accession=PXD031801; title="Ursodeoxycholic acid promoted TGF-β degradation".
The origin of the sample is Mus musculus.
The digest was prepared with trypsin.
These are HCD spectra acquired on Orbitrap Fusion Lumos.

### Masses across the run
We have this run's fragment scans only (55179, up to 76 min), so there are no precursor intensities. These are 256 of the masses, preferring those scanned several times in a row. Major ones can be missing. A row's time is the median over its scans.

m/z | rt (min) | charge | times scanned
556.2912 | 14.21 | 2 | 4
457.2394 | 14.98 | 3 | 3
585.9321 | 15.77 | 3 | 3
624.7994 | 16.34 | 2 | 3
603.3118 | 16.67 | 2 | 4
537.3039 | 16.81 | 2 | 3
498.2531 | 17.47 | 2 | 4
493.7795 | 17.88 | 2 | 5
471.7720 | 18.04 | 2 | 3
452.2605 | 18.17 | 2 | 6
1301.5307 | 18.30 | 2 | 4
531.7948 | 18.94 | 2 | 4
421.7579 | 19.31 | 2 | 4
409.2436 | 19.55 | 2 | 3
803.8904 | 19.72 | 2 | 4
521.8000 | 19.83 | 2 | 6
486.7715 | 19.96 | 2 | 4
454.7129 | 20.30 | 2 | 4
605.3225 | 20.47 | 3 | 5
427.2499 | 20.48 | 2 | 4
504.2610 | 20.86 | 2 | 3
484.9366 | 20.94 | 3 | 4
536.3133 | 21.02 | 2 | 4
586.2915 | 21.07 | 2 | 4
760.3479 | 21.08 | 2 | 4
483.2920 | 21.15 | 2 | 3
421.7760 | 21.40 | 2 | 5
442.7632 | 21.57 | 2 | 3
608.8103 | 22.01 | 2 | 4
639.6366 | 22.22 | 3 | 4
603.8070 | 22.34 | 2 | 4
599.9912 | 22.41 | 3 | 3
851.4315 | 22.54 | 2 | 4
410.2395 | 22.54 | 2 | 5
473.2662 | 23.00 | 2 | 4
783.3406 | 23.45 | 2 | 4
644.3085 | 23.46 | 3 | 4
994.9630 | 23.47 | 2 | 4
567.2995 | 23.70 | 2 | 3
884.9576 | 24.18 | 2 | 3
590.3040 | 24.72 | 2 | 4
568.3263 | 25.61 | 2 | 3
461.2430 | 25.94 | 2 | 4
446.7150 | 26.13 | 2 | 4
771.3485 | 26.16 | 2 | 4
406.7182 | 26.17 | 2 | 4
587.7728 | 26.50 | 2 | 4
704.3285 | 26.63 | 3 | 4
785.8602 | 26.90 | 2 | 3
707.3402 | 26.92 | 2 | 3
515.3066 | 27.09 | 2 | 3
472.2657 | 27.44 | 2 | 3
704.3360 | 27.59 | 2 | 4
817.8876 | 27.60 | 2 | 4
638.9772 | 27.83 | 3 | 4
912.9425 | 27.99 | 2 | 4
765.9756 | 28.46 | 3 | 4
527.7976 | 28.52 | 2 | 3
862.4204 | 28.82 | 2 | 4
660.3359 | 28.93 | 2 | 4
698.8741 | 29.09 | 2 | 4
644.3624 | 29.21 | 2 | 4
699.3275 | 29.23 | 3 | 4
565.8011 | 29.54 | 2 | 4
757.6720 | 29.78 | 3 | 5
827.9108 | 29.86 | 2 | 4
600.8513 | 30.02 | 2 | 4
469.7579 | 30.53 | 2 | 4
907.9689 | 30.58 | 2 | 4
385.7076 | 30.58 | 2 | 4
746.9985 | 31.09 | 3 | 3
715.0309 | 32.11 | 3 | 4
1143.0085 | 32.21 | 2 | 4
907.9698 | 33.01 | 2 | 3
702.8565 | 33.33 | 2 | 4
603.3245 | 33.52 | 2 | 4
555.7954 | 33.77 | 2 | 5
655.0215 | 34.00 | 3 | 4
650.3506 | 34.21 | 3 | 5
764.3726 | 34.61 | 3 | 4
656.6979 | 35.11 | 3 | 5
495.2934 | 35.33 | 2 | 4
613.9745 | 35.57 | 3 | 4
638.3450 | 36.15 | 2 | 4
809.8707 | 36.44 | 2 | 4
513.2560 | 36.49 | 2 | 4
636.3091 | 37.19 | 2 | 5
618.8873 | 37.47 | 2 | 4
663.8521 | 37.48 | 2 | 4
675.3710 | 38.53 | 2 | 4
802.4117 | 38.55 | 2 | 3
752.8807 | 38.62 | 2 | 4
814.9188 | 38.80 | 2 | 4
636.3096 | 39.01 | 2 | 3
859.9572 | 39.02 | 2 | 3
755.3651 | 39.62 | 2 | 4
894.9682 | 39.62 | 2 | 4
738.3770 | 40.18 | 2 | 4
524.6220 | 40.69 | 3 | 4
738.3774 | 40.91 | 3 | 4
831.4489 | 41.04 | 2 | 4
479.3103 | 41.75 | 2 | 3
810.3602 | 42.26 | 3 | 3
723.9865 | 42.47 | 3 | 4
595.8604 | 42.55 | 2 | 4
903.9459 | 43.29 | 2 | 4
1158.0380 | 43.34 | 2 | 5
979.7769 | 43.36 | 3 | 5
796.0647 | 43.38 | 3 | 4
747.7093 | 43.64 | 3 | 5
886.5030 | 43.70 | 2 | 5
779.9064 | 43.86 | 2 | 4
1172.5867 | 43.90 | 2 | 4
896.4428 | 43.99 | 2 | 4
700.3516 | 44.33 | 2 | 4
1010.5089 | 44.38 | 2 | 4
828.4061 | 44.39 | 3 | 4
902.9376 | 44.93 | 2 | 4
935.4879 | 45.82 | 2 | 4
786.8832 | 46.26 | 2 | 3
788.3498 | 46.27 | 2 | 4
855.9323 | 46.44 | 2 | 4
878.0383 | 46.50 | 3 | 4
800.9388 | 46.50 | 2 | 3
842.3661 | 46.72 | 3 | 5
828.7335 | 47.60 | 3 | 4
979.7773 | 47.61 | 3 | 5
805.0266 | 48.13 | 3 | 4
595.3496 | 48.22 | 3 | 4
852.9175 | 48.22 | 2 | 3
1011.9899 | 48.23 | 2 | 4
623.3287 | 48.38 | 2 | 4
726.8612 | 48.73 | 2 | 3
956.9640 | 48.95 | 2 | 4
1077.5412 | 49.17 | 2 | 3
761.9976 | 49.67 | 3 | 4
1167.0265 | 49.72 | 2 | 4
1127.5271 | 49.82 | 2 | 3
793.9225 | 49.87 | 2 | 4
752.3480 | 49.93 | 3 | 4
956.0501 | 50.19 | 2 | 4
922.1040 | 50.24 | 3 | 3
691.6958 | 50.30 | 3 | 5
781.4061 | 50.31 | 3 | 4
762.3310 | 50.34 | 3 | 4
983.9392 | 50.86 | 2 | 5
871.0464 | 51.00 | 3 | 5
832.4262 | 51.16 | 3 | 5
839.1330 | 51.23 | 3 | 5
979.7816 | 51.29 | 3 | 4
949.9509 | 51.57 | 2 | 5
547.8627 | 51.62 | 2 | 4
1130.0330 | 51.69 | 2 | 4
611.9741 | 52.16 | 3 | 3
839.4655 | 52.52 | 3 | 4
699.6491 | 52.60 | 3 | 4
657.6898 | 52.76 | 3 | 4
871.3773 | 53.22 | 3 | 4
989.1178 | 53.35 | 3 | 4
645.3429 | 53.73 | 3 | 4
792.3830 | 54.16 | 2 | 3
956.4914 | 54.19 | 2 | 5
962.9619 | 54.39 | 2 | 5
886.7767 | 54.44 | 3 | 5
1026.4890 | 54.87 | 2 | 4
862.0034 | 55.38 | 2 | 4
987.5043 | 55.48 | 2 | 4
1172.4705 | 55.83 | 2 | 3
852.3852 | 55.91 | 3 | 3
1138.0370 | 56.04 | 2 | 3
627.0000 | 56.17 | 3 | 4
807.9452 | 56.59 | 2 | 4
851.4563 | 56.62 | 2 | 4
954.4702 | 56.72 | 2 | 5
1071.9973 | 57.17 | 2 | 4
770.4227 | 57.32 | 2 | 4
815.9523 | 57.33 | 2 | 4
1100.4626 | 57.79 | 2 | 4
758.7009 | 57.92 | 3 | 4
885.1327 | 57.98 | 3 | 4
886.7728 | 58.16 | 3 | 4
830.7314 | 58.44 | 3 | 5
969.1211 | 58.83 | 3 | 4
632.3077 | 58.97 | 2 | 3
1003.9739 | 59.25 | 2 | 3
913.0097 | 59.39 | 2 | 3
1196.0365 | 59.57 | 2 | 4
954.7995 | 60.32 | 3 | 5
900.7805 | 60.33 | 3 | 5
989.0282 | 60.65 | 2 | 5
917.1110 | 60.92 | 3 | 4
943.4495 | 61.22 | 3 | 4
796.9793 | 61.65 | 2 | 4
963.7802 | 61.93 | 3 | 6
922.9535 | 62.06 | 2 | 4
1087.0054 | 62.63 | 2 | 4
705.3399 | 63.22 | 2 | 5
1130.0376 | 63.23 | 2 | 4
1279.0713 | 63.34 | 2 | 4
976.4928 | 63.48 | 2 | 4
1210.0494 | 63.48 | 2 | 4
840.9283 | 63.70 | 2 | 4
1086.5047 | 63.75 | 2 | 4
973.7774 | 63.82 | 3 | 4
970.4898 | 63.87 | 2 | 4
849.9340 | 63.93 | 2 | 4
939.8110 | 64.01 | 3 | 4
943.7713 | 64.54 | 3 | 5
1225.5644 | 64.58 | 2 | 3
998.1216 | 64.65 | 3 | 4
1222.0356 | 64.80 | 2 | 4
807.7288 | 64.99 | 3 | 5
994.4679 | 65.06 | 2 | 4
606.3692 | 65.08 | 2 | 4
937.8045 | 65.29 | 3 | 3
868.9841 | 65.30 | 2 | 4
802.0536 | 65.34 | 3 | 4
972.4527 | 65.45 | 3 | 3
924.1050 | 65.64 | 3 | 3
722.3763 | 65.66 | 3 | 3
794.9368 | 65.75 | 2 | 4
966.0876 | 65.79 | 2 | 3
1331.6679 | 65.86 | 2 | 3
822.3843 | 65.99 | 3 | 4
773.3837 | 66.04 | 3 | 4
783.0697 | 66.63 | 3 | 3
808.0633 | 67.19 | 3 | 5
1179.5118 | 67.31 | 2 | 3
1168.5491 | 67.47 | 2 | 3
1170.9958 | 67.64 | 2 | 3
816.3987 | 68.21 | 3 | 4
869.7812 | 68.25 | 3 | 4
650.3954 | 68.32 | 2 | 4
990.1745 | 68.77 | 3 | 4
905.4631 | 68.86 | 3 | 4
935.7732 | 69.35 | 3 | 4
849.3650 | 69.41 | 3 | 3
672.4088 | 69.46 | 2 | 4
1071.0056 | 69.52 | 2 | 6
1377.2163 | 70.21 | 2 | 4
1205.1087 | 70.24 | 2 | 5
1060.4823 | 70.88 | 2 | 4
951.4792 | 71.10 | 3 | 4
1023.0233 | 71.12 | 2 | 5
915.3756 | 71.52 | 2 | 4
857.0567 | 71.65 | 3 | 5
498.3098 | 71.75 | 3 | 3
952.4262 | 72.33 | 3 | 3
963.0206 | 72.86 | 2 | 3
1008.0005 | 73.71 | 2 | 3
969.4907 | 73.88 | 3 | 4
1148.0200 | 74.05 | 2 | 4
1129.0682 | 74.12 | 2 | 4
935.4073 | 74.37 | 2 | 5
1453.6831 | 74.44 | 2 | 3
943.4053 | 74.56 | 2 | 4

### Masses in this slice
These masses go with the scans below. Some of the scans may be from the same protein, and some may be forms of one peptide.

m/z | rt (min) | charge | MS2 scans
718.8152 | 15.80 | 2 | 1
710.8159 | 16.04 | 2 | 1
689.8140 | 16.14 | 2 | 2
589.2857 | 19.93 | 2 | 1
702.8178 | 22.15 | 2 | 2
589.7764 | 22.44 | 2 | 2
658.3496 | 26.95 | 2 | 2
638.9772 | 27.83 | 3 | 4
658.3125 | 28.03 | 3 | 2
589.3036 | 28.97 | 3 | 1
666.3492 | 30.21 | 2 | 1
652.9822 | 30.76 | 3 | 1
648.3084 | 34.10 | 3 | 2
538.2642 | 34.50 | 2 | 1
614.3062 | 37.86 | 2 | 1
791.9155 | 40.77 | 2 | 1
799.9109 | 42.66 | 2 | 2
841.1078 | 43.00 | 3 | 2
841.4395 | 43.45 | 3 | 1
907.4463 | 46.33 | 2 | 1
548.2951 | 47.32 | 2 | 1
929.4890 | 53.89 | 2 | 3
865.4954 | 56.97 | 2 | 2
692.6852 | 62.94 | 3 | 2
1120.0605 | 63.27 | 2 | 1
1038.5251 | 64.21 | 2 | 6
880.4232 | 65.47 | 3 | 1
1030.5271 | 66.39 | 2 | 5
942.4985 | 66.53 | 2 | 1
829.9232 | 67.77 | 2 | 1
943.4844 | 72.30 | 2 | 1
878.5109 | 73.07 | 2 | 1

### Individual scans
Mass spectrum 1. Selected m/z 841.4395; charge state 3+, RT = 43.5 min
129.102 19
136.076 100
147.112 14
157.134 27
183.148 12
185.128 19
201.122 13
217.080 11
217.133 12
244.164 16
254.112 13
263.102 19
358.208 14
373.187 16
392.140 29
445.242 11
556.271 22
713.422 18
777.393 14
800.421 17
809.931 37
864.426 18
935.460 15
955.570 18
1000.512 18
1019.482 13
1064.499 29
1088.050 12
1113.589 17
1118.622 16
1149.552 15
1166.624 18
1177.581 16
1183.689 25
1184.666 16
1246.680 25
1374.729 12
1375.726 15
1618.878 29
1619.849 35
Best match: ALYPSSVGQPFQGAYLEINKNPK selected as M+1 [0.60]; or ALYPSSVGQ[Deamidated]PFQGAYLEINKNPK [0.25]
A deamidated peptide is hard to tell from a heavier isotope of the unmodified one.
Interpreted peaks (best match):
immonium Y 136.076
y14^2 809.931
y14 1618.878
a2 157.134
y11 1246.680
internal PSSVGQ 556.271
b2 185.128
y1-18 129.102
y6 713.422
y8 955.570
b10 1000.512
y2 244.164
internal QPF 373.187
y9 1118.622
y12 13C 1375.726
y3 358.208
y1 147.112
y12 1374.729
b4 445.242

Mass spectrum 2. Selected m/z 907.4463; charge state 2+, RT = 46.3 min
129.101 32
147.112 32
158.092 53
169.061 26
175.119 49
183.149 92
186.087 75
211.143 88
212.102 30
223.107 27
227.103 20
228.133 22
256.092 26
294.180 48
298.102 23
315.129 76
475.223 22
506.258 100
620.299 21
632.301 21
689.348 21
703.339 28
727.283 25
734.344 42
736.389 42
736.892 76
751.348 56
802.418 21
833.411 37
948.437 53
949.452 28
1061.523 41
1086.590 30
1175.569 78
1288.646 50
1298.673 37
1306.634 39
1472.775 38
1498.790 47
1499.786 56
Best match: NAEPLINLDVNNPDFK selected as M+1 [0.75]
Interpreted peaks:
y4 506.258
internal PL-28 183.149
internal PL 211.143
y10 1175.569
b3 315.129
b2 186.087
y13 13C 1499.786
y8 948.437
a2 158.092
y11 1288.646
y2 294.180
y13 1498.790
y6 734.344
y9 1061.523
y7 833.411
y1 147.112
y1-18 129.101
internal NP 212.102
b2-17 169.061
b3-17 298.102
internal IN 228.133
y5 620.299
internal EP 227.103

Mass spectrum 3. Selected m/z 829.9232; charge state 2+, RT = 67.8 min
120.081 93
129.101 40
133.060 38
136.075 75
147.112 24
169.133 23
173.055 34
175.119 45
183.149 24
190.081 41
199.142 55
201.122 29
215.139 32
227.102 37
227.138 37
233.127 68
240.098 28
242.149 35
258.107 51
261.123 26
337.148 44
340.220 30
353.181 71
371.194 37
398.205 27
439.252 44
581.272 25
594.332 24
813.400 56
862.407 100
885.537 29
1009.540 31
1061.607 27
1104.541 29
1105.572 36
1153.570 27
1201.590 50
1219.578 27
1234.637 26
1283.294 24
Best match: EQLLQSNPVLEAFGN [0.99]
Interpreted peaks:
immonium F 120.081
b3-18 353.181
b7 813.400
b2 258.107
internal PVLE 439.252
y3 337.148
y2 190.081
y1 133.060
b3 371.194
b10-17 1105.572
y2-17 173.055
b9 1009.540
b2-18 240.098
internal SNPV 398.205
b11-17 1234.637
b5-18 594.332

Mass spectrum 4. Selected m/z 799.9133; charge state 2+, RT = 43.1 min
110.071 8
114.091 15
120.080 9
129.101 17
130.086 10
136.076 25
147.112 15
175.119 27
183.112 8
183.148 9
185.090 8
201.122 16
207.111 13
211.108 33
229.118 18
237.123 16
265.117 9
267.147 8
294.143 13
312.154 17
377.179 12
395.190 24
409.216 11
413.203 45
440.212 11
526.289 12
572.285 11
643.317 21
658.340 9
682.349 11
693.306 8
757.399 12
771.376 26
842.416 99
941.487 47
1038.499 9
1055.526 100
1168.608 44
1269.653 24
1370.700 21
Best match: [Acetyl]-VSTTLNVAQAYYAR [0.85]
Interpreted peaks:
y9 1055.526
y7 842.416
y8 941.487
b4-18 413.203
y10 1168.608
b2-18 211.108
y1 175.119
y6 771.376
immonium Y 136.076
y11 1269.653
y5 643.317
y12 1370.700
b2 229.118
b3-18 312.154
a2 201.122
a1 114.091
b5-18 526.289
b7 757.399
y3 409.216
y4 572.285
y9-17 1038.499
b6 658.340

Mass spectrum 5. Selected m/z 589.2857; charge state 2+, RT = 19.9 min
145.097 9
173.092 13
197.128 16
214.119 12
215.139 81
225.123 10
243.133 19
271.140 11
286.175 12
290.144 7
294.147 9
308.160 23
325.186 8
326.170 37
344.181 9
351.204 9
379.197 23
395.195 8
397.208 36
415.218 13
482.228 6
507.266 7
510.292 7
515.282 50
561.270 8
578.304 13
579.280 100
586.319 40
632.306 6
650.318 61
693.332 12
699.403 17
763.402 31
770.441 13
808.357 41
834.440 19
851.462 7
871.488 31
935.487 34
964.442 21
Best match: VNGVDDAANFR [0.90]
Interpreted peaks:
y7 808.357
y9 964.442
y5 578.304
y6 693.332
b2 214.119
b3 271.140
y4 507.266

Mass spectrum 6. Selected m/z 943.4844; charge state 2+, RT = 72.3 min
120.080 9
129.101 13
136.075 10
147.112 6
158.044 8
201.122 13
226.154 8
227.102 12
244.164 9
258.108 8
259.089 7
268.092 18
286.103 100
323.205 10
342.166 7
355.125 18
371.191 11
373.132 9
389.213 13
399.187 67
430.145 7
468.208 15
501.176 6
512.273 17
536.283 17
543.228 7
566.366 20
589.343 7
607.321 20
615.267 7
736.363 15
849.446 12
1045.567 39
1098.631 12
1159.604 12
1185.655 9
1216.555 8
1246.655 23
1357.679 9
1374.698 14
Best match: [Formyl]-EQLLQSNPVLEAFGNAK [0.90]
Interpreted peaks:
b2 286.103
b3 399.187
y10 1045.567
y12 1246.655
y6 607.321
b2-18 268.092
b4 512.273
y5 536.283
y7 736.363
y13 1374.698
y1-18 129.101
y2-17 201.122
y4 389.213
y11 1159.604
y8 849.446
a3 371.191
immonium F 120.080
y13-17 1357.679
a2 258.108
b1 158.044
y1 147.112

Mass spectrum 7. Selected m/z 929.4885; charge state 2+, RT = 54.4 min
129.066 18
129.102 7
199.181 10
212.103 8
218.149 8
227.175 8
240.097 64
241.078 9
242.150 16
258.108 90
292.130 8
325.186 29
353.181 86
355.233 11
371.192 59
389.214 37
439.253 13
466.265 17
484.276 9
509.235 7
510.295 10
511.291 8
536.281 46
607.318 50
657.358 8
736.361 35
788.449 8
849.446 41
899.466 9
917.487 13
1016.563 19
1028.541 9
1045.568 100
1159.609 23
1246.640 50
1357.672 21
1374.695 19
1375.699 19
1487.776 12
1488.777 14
Against scan 6, this peptide measures about 27.99 Da lighter. The peaks in common include that scan's y5, y6, y7, y8, y10, y11, y12 and y13. Shifted by that mass: that scan's b2 to 258.108, b3 to 371.192, b4 to 484.276.
Best match: EQLLQSNPVLEAFGNAK [0.99]
Interpreted peaks:
y10 1045.568
b2 258.108
b3-18 353.181
b2-18 240.097
b3 371.192
y6 607.318
y12 1246.640
y5 536.281
y8 849.446
y4 389.214
y7 736.361
y11 1159.609
y13-17 1357.672
y13 13C 1375.699
y13 1374.695
b4-18 466.265
internal QL 242.150
y14 13C 1488.777
internal PVLE 439.253
y14 1487.776
internal QLL 355.233
internal PVLEA 510.295
internal LL-28 199.181
y10-17 1028.541
b2-17 241.078
b4 484.276
internal LL 227.175
y2 218.149
internal NP 212.103
internal PVLEAF 657.358
y1-18 129.102

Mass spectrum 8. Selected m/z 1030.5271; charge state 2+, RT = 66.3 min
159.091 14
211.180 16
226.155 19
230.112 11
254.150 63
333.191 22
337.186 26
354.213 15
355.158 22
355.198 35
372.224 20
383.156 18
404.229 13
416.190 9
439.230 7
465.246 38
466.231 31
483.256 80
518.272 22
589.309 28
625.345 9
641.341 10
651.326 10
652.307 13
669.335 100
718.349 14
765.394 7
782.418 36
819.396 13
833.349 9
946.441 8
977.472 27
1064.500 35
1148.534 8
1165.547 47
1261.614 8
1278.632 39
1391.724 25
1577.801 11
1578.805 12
Best match: [Delta:H(2)C(2)]-INTQWLLTSGTTEANAWK [0.85]
Interpreted peaks:
b5 669.335
b4 483.256
b2 254.150
y11 1165.547
y12 1278.632
b4-18 465.246
b6 782.418
b3 355.198
y10 1064.500
b4-17 466.231
y5 589.309
y9 977.472
b3-18 337.186
y13 1391.724
y4 518.272
y2 333.191
a2 226.155
immonium W 159.091
y6 718.349
y3 404.229
y7 819.396
b5-17 652.307
y14 13C 1578.805
y14 1577.801
internal TQ 230.112
b5-18 651.326
a5 641.341
internal TQW 416.190
y12-17 1261.614
b6-17 765.394

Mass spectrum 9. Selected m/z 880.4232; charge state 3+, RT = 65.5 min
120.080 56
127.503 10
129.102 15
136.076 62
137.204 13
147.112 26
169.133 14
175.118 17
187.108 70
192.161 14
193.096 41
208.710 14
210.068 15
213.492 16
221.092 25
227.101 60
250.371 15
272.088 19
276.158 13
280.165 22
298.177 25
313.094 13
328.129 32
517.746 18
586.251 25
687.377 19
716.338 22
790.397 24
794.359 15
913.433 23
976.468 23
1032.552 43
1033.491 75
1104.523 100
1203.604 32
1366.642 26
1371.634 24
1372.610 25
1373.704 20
Best match: no reliable match

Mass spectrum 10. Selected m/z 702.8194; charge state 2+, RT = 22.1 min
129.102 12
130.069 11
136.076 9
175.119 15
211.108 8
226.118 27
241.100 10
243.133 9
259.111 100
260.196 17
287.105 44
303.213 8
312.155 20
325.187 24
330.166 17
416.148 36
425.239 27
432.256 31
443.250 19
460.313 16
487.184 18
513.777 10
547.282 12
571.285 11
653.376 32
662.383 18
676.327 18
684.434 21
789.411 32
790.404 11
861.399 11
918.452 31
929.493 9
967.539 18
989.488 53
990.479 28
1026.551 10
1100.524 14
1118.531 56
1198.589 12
Best match: [Delta:H(2)C(2)]-EMEAELEDERK [0.90]
Interpreted peaks:
a2 259.111
y9 1118.531
y8 989.488
b2 287.105
b3 416.148
y6 789.411
y7 918.452
y3 432.256
b4 487.184
y5 676.327
y9-18 1100.524
y1-18 129.102
y4 547.282
internal EL 243.133
y2 303.213

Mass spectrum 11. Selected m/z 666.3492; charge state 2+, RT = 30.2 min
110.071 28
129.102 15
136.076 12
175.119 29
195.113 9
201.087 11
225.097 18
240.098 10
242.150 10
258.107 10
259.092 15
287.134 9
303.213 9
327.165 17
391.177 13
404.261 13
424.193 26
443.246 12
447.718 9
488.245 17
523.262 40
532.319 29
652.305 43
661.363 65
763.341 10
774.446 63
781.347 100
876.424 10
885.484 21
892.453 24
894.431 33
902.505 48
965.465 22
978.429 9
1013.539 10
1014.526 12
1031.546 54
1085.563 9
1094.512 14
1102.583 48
Best match: [Acetyl]-LGNIEFKPESR [0.30]
Interpreted peaks:
y1 175.119
y7 892.453
y4 488.245
b3 327.165
b2-18 195.113

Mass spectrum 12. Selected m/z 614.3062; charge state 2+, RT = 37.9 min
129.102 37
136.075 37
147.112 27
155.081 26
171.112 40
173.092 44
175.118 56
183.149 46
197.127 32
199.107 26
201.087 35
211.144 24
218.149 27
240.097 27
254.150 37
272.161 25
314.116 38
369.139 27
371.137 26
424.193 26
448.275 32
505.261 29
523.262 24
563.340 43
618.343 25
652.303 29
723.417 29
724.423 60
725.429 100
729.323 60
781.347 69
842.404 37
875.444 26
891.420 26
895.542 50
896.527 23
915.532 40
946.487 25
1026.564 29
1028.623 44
Best match: unknown

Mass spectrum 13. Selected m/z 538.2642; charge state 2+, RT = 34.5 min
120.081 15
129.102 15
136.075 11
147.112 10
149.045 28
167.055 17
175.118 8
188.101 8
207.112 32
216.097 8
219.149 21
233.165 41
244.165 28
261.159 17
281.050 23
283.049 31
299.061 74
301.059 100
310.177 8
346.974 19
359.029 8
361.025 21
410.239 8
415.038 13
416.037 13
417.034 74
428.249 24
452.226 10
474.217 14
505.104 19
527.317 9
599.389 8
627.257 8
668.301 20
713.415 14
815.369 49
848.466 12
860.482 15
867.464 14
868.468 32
Best match: FLFTDYNR [0.98]
Interpreted peaks:
y6 815.369
a2 233.165
y5 668.301
b2 261.159
immonium F 120.081
immonium Y 136.075
y3 452.226
y1 175.118

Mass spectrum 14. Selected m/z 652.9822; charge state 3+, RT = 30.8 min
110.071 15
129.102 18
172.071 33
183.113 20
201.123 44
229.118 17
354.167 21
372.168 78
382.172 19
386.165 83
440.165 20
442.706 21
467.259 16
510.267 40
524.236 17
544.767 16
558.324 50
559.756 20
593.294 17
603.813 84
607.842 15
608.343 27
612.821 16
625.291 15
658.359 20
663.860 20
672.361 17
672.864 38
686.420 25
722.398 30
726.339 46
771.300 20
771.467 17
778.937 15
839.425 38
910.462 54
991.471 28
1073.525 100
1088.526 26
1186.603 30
Best match: [Delta:H(2)C(2)]-HEM[Oxidation]PPHIYAITDTAYR [0.70]
Interpreted peaks:
y9 1073.525
b6^2 386.165
y8 910.462
y6 726.339
y4 510.267
y7 839.425
y10 1186.603
b7^2 442.706
b9^2 559.756
b3 440.165
b8^2 524.236
y5 625.291
immonium H 110.071

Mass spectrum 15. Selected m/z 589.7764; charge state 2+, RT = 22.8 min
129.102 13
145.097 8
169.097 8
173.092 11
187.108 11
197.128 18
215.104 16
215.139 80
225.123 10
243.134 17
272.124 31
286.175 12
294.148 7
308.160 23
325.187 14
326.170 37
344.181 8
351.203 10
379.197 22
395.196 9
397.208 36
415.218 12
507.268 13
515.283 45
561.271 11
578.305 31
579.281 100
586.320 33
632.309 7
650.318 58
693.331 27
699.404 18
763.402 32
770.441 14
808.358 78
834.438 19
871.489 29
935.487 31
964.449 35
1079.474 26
Against scan 5, this peptide measures about 0.98 Da heavier. The peaks in common include that scan's y4, y5, y6, y7 and y9. Moved by the same mass: that scan's b2 to 215.104, b3 to 272.124.
Best match: VN[Deamidated]GVDDAANFR [0.99]
Interpreted peaks:
y7 808.358
y9 964.449
b3 272.124
y5 578.305
y6 693.331
y10 1079.474
b2 215.104
y4 507.268
a2 187.108

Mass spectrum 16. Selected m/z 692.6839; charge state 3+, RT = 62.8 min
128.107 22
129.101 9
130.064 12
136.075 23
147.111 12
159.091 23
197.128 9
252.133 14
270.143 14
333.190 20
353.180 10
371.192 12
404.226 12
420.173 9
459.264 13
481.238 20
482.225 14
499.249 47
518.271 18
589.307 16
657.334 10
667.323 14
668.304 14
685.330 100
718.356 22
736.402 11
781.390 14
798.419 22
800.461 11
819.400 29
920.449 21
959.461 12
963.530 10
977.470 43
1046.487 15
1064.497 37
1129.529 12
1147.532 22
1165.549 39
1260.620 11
Against scan 8, this peptide measures about 15.99 Da heavier. The peaks in common include scan 8's y3, y4, y5, y6, y7, y9, y10 and y11. Moved by the same mass: scan 8's b2 to 270.143, b3 to 371.192, b4 to 499.249, b5 to 685.330, b6 to 798.419.
Best match: [Acetyl]-INTQWLLTSGTTEANAWK [0.85]
Interpreted peaks:
b5 685.330
b4 499.249
y9 977.470
y11 1165.549
y10 1064.497
y7 819.400
immonium W 159.091
y11-18 1147.532
y6 718.356
a1 128.107
b6 798.419
y8 920.449
b4-18 481.238
y2 333.190
y4 518.271
y5 589.307
y10-18 1046.487
b5-17 668.304
b2 270.143
b4-17 482.225
b2-18 252.133
b6-17 781.390
b5-18 667.323
y1 147.111
b3 371.192
y9-18 959.461
y3 404.226
y12-18 1260.620
b3-18 353.180
a5 657.334
y1-18 129.101

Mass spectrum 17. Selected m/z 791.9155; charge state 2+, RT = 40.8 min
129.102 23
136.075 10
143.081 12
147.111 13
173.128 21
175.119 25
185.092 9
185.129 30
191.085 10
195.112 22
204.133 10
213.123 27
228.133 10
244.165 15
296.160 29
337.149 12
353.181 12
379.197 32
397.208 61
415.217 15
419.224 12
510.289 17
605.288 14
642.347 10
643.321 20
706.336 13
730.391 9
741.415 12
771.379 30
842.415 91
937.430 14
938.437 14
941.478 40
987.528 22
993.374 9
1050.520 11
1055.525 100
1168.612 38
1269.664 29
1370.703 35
Relative to scan 4, the neutral mass is about 16.00 Da lighter. Recurring here: that scan's y5, y6, y7, y8, y9, y10, y11 and y12. Shifted by that mass: scan 4's b2 to 213.123, b6 to 642.347, b7 to 741.415.
Best match: [Delta:H(2)C(2)]-VSTTLNVAQAYYAR [0.85]
Interpreted peaks:
y9 1055.525
y7 842.415
b4-18 397.208
y8 941.478
y10 1168.612
y12 1370.703
a2 185.129
y6 771.379
y11 1269.664
b3-18 296.160
b2 213.123
y1 175.119
b2-18 195.112
y5 643.321
b5-18 510.289
b4 415.217
b7 741.415
immonium Y 136.075
b6 642.347
internal LN 228.133

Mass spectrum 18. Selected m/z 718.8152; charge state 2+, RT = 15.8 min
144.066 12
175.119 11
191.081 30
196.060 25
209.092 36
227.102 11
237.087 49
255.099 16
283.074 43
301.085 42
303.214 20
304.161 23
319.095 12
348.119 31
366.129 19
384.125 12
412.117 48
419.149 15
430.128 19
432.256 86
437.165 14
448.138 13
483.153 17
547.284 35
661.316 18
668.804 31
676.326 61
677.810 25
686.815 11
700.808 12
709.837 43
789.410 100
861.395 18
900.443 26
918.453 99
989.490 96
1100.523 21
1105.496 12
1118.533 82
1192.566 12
Against scan 10, this peptide measures about 31.99 Da heavier. The peaks in common include scan 10's y2, y3, y4, y5, y6, y7, y8 and y9. Shifted by that mass: that scan's b2 to 319.095, b3 to 448.138.
Best match: [Acetyl]-EM[Oxidation]EAELEDERK [0.85]
Interpreted peaks:
y6 789.410
y7 918.453
y8 989.490
y3 432.256
y9 1118.533
y5 676.326
b2-18 301.085
y4 547.284
y7-18 900.443
y9-18 1100.523
y2 303.214
b3-18 430.128
b2-64 255.099
b3 448.138
b2 319.095
a1 144.066
prec-64^2 686.815

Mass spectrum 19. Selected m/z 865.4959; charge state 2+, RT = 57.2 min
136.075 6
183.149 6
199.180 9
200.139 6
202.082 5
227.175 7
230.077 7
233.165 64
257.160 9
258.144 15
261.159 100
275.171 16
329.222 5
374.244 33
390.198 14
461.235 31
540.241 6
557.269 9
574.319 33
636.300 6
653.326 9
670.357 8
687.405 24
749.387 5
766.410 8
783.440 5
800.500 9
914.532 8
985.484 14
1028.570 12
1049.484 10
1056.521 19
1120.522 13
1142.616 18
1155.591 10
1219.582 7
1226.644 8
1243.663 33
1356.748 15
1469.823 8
Best match: IFLLTNNNLLLADQK [0.99]
Interpreted peaks:
b2 261.159
a2 233.165
y5 574.319
y11 1243.663
b3 374.244
y4 461.235
y6 687.405
y10 1142.616
y2 275.171
y2-17 258.144
y12 1356.748
y3 390.198
y9 1028.570
y2-18 257.160
internal LL-28 199.180
y13 1469.823
y12-17^2 670.357
y11-17 1226.644
y8 914.532
internal LL 227.175

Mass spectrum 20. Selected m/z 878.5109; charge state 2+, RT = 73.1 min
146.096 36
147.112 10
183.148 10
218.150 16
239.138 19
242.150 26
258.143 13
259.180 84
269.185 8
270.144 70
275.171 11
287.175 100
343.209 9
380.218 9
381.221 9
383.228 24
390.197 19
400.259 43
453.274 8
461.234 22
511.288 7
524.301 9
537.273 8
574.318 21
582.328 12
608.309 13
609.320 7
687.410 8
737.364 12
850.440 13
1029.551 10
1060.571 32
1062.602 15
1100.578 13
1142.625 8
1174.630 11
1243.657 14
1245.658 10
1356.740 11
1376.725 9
Relative to scan 19, this peptide measures about 26.03 Da heavier. Recurring here: that scan's y2, y3, y4, y5, y11 and y12.
Best match: [Delta:H(2)C(2)]-IFLLTNNNLLLADQK [0.85]
Interpreted peaks:
b2 287.175
a2 259.180
b3 400.259
y4 461.234
y5 574.318
y3 390.197
y11 1243.657
y2-17 258.143
y12 1356.740
y2 275.171
y1 147.112

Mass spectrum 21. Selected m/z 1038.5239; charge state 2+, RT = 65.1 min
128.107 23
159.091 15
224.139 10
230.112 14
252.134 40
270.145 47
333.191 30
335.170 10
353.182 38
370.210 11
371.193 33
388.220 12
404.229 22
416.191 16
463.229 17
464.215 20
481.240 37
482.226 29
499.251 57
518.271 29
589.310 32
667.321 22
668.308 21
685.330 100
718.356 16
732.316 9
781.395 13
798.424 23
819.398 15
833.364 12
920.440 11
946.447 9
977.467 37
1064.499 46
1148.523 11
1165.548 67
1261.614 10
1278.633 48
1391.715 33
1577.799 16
The same neutral mass as scan 16, in a different charge state, but 2 min later. The peaks in common include that scan's y4, y5, y6, y7, y8, y9, y10 and y11.
Best match: [Acetyl]-INTQWLLTSGTTEANAWK [0.80]
Interpreted peaks:
b5 685.330
y11 1165.548
b4 499.251
y12 1278.633
b2 270.145
y10 1064.499
b2-18 252.134
b3-18 353.182
y9 977.467
b4-18 481.240
b3 371.193
y13 1391.715
y5 589.310
y2 333.191
y4 518.271
b4-17 482.226
a1 128.107
b5-18 667.321
y3 404.229
b5-17 668.308
internal TQW 416.191
y6 718.356
y14 1577.799
y7 819.398
immonium W 159.091
internal TQ 230.112
y8 920.440
y11-17 1148.523
y12-17 1261.614

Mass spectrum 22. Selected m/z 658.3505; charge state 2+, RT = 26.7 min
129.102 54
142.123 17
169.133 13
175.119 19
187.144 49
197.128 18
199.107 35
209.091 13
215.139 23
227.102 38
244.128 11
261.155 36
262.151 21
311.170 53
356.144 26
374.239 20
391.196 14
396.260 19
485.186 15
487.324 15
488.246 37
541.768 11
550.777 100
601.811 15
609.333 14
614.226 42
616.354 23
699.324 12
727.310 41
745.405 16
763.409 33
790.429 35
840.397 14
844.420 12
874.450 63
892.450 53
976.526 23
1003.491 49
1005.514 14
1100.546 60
Best match: [Delta:H(2)C(2)]-LGNIEFKPESR [0.60]
Interpreted peaks:
y7-18 874.450
y7 892.450
b3 311.170
y4 488.246
y6 763.409
y2 262.151
y1 175.119
b2 197.128
y6-18 745.405
y3 391.196
a2 169.133
Probable second peptide in the scan: LTPEEEEILNK [z=2] - b2 215.139, y2 261.155, y3 374.239, y4 487.324, b6 699.324, y8 1003.491, y9 1100.546

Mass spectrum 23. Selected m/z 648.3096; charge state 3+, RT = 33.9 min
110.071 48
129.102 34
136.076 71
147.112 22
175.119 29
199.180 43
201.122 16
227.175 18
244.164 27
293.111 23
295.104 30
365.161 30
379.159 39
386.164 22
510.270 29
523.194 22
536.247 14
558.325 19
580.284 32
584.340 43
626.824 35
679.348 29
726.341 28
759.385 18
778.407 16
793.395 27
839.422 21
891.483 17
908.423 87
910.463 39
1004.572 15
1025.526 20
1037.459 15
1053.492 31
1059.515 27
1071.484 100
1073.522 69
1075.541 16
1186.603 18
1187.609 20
Best match: [Formyl]-HEMPPHIYAITDTAYR [0.75]
Interpreted peaks:
immonium Y 136.076
y9 1073.522
immonium H 110.071
y8 910.463
b6^2 379.159
b2 295.104
y1 175.119
y4 510.270
y6 726.341
b4 523.194
y7 839.422
y10 13C 1187.609
y13^2 759.385
y10 1186.603

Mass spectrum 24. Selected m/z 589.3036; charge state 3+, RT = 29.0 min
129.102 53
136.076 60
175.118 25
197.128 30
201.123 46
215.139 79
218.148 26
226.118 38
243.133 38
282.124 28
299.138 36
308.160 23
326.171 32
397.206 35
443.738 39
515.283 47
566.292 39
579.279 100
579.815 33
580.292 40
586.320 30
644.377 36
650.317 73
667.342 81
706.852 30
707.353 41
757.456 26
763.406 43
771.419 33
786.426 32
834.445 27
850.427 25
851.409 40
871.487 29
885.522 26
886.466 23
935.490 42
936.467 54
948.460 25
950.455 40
Best match: PQKPWDKDAWEIPR [0.65]
Interpreted peaks:
y11^2 13C 707.353
b2 226.118
y6 771.419
y11^2 706.852
y1 175.118

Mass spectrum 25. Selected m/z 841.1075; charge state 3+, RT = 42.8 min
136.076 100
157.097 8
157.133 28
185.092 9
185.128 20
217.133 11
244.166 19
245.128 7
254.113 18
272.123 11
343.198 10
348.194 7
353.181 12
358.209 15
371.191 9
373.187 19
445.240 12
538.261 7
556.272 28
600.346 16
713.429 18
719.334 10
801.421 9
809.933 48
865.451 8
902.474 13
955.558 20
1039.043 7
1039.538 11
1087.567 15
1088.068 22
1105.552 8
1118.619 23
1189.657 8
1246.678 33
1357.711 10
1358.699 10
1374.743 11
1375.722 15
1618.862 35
Best match: ALYPSSVGQPFQGAYLEINKNPK [0.99]
Interpreted peaks:
immonium Y 136.076
y14^2 809.933
y14 1618.862
y11 1246.678
a2 157.133
internal PSSVGQ 556.272
y9 1118.619
y20^2 13C 1088.068
b2 185.128
y8 955.558
internal QPF 373.187
y2 244.166
internal PSS-18 254.113
y6 713.429
y5 600.346
y20^2 1087.567
y3 358.209
y16^2 902.474
b4 445.240
internal PF-28 217.133
y12 1374.743
y19^2 13C 1039.538
internal PSS 272.123
y12-17 1357.711
internal PS 185.092
y14-17^2 801.421
internal PSSV 371.191
y10 1189.657
y15-17^2 865.451
internal VG 157.097
y19^2 1039.043
internal PF 245.128
b3 348.194

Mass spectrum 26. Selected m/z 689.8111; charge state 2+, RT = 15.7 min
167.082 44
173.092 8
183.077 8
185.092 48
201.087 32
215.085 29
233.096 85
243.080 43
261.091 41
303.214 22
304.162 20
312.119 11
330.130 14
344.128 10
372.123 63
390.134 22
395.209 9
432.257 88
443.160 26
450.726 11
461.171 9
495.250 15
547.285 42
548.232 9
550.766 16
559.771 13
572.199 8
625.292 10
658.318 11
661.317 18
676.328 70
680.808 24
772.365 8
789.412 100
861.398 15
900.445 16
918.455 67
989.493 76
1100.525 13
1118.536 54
Relative to scan 10, this peptide measures about 26.02 Da lighter. Recurring here: that scan's y2, y3, y4, y5, y6, y7, y8 and y9. Shifted by that mass: scan 10's b2 to 261.091, b3 to 390.134, b4 to 461.171.
Best match: EMEAELEDERK [0.99]
Interpreted peaks:
y6 789.412
y3 432.257
a2 233.096
y8 989.493
y5 676.328
y7 918.455
b3-18 372.123
y9 1118.536
b2-18 243.080
y4 547.285
b2 261.091
internal EA 201.087
b4-18 443.160
prec-18^2 680.808
y2 303.214
b3 390.134
y9-18^2 550.766
y7-18 900.445
y8^2 495.250
internal EAE 330.130
y9-18 1100.525
y9^2 559.771
internal EAE-18 312.119
y5-18 658.318
y7-18^2 450.726
y10^2 625.292
b4 461.171
y6^2 395.209
internal EA-18 183.077
b5-18 572.199
internal EA-28 173.092

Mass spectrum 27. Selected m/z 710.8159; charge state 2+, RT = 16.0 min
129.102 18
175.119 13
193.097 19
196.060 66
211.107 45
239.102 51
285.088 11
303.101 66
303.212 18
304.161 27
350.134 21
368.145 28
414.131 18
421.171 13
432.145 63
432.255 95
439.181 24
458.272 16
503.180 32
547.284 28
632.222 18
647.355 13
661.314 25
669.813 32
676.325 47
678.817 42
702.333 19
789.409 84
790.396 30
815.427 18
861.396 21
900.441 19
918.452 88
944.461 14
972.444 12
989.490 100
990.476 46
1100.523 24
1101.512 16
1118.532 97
Compared with scan 18, this peptide measures about 16.00 Da lighter. The peaks in common include scan 18's y2, y3, y4, y5, y6, y7, y8 and y9. Shifted by that mass: that scan's b2 to 303.101, b3 to 432.145.
Best match: [Acetyl]-EMEAELEDERK [0.85]
Interpreted peaks:
y8 989.490
y9 1118.532
y3 432.255
y7 918.452
y6 789.409
b2 303.101
b3 432.145
y5 676.325
b4 503.180
y4 547.284
y9-18 1100.523
y7-18 900.441
b3-18 414.131
b5 632.222
y2 303.212
y1-18 129.102
y9-17 1101.512
b2-18 285.088

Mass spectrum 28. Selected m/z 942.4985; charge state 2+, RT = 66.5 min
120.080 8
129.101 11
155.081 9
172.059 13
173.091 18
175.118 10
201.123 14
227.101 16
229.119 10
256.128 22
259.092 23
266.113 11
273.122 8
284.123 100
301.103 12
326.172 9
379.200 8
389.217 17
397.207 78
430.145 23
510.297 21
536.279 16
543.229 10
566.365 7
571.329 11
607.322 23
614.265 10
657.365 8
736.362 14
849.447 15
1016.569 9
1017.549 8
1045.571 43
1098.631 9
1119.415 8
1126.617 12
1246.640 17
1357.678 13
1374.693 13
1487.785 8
Against scan 7, the neutral mass is about 26.02 Da heavier. Shared peaks include that scan's y5, y6, y7, y8, y10, y12, y13 and y14. Moved by the same mass: that scan's b2 to 284.123, b3 to 397.207, b4 to 510.297.
Best match: [Delta:H(2)C(2)]-EQLLQSNPVLEAFGNAK [0.90]
Interpreted peaks:
b2 284.123
b3 397.207
y10 1045.571
y6 607.322
a2 256.128
b4 510.297
y12 1246.640
y4 389.217
y5 536.279
y8 849.447
y7 736.362
y2-17 201.123
y13 1374.693
y13-17 1357.678
y1-18 129.101
b2-18 266.113
b3-18 379.200
immonium F 120.080
b9-18 1017.549
y14 1487.785
internal PVLEAF 657.365

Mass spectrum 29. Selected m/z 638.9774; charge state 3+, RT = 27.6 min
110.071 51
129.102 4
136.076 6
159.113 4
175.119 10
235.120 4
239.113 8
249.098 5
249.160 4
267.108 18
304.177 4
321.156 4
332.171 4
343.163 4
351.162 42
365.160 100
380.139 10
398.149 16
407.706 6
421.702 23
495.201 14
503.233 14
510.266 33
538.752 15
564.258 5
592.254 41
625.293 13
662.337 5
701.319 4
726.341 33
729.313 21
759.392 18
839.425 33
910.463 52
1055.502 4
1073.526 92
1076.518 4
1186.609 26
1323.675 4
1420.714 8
Best match: HEMPPHIYAITDTAYR [0.99]
Interpreted peaks:
b6^2 365.160
y9 1073.526
y8 910.463
immonium H 110.071
b5 592.254
y4 510.266
y7 839.425
y6 726.341
y10 1186.609
b7^2 421.702
b6 729.313
b2 267.108
y13^2 759.392
b3 398.149
b9^2 538.752
b4 495.201
b8^2 503.233
y5 625.293
b3-18 380.139
y1 175.119
y12 1420.714
a2 239.113
immonium Y 136.076
a5 564.258
y11^2 662.337
b2-18 249.098
a6 701.319
y11 1323.675
internal PH 235.120
y2-17 321.156
internal PPH 332.171

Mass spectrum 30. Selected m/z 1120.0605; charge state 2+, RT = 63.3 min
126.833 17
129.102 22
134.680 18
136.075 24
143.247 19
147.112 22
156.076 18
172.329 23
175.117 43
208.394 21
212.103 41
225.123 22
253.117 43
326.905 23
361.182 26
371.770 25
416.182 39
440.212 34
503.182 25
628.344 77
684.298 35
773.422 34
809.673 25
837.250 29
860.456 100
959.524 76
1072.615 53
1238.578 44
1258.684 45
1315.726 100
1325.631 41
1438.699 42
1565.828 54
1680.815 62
Best match: FSPNLDSYGWLVSGGQSGLVR [0.90]
Interpreted peaks:
y13 1315.726
y9 860.456
y10 959.524
y16 1680.815
y15 1565.828
y11 1072.615
y12 1258.684
y1 175.117
internal PN 212.103
internal PNLD 440.212
y8 773.422
immonium Y 136.075

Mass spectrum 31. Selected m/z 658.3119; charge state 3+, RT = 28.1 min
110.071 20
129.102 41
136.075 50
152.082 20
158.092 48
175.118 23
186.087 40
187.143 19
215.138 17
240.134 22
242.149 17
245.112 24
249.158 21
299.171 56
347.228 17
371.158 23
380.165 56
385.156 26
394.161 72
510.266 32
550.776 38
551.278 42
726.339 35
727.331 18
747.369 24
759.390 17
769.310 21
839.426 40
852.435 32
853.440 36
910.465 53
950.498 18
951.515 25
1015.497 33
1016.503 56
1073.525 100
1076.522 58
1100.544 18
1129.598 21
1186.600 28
Relative to scan 29, this peptide measures about 58.00 Da heavier. Recurring here: that scan's y1, y4, y6, y7, y8, y9, y10 and y13^2. Shifted by that mass, divided by the ion's charge: that scan's b6^2 to 394.161.
Best match: [Acetyl]-HEM[Oxidation]PPHIYAITDTAYR [0.85]
Interpreted peaks:
y9 1073.525
b6^2 394.161
y8 910.465
immonium Y 136.075
y1-17 158.092
y7 839.426
y6 726.339
y4 510.266
y10 1186.600
b6-18^2 385.156
y1 175.118
b6-18 769.310
a1 152.082
immonium H 110.071
internal IT-28 187.143
y13^2 759.390
internal IT 215.138

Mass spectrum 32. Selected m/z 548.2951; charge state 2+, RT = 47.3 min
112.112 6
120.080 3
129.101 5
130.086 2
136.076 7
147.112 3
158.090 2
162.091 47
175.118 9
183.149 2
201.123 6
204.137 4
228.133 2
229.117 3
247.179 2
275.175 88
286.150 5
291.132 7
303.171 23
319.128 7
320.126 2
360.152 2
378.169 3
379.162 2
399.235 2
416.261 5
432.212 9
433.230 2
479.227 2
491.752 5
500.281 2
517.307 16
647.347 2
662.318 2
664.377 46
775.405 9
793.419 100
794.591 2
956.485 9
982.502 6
Best match: [Delta:H(2)C(2)]-IYEFTLQR [0.85]
Interpreted peaks:
b6 793.419
a2 275.175
y5 664.377
b2 303.171
y4 517.307
b6-18 775.405
b3 432.212
y1 175.118
y7 956.485
immonium Y 136.076
a1 112.112
y3 416.261
y2-17 286.150
immonium F 120.080
b5-18 662.318
y5-17 647.347
y3-17 399.235
y1-17 158.090
y4-17 500.281

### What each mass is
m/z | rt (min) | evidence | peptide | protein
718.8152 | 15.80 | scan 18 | [Acetyl]-EM[Oxidation]EAELEDERK | -
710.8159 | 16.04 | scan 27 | [Acetyl]-EMEAELEDERK | -
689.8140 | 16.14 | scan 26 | EMEAELEDERK | -
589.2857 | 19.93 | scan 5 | VNGVDDAANFR | Myo1b
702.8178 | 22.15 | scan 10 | [Delta:H(2)C(2)]-EMEAELEDERK | -
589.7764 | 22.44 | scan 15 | VN[Deamidated]GVDDAANFR | Myo1b
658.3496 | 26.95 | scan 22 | [Delta:H(2)C(2)]-LGNIEFKPESR (uncertain) | Myo1b, if the peptide is right
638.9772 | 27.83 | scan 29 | HEMPPHIYAITDTAYR | -
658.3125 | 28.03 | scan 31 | [Acetyl]-HEM[Oxidation]PPHIYAITDTAYR | -
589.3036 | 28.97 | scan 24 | PQKPWDKDAWEIPR (uncertain) | -
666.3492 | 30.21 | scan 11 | [Acetyl]-LGNIEFKPESR (only a guess) | Myo1b, if the peptide is right
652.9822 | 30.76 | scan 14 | [Delta:H(2)C(2)]-HEM[Oxidation]PPHIYAITDTAYR (uncertain) | -
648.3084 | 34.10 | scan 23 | [Formyl]-HEMPPHIYAITDTAYR (uncertain) | -
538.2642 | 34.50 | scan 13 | FLFTDYNR | -
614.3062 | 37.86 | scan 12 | no label | -
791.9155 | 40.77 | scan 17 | [Delta:H(2)C(2)]-VSTTLNVAQAYYAR | Myo1b
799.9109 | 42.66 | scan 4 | [Acetyl]-VSTTLNVAQAYYAR | Myo1b
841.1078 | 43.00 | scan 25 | ALYPSSVGQPFQGAYLEINKNPK | Myo1b
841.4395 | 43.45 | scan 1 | ALYPSSVGQPFQGAYLEINKNPK selected as M+1 (uncertain) | Myo1b
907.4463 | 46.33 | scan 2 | NAEPLINLDVNNPDFK selected as M+1 (uncertain) | RTRAF, if the peptide is right
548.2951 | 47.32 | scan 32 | [Delta:H(2)C(2)]-IYEFTLQR | Myo1b
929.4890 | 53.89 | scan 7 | EQLLQSNPVLEAFGNAK | Myo1b (or a close relative)
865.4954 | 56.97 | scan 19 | IFLLTNNNLLLADQK | Myo1b
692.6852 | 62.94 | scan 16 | [Acetyl]-INTQWLLTSGTTEANAWK | Streptavidin (P22629) of Streptomyces avidinii, a contaminant
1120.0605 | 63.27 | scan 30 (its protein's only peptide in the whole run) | FSPNLDSYGWLVSGGQSGLVR | Gtf3c2 (rests on one peptide)
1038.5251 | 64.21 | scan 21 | [Acetyl]-INTQWLLTSGTTEANAWK (uncertain) | Streptavidin (P22629) of Streptomyces avidinii, a contaminant, if the peptide is right
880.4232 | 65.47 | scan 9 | no label | -
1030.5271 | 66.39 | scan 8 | [Delta:H(2)C(2)]-INTQWLLTSGTTEANAWK | Streptavidin (P22629) of Streptomyces avidinii, a contaminant
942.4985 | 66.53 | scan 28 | [Delta:H(2)C(2)]-EQLLQSNPVLEAFGNAK | Myo1b (or a close relative)
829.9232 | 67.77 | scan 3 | EQLLQSNPVLEAFGN | Myo1b (or a close relative)
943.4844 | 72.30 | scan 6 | [Formyl]-EQLLQSNPVLEAFGNAK | Myo1b (or a close relative)
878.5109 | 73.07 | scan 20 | [Delta:H(2)C(2)]-IFLLTNNNLLLADQK | Myo1b

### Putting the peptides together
- Scans 1, 3, 4, 5, 6, 7, 15, 17, 19, 20, 25, 28 and 32: 7 peptides of Unconventional myosin-Ib (Myo1b, P46735). These scans cover residues 140-156, 242-252, 336-349, 840-847, 924-946 and 978-992 of its 1107 residues. 2 of the peptides could also come from a close relative. Scans 11 and 22 may belong here too.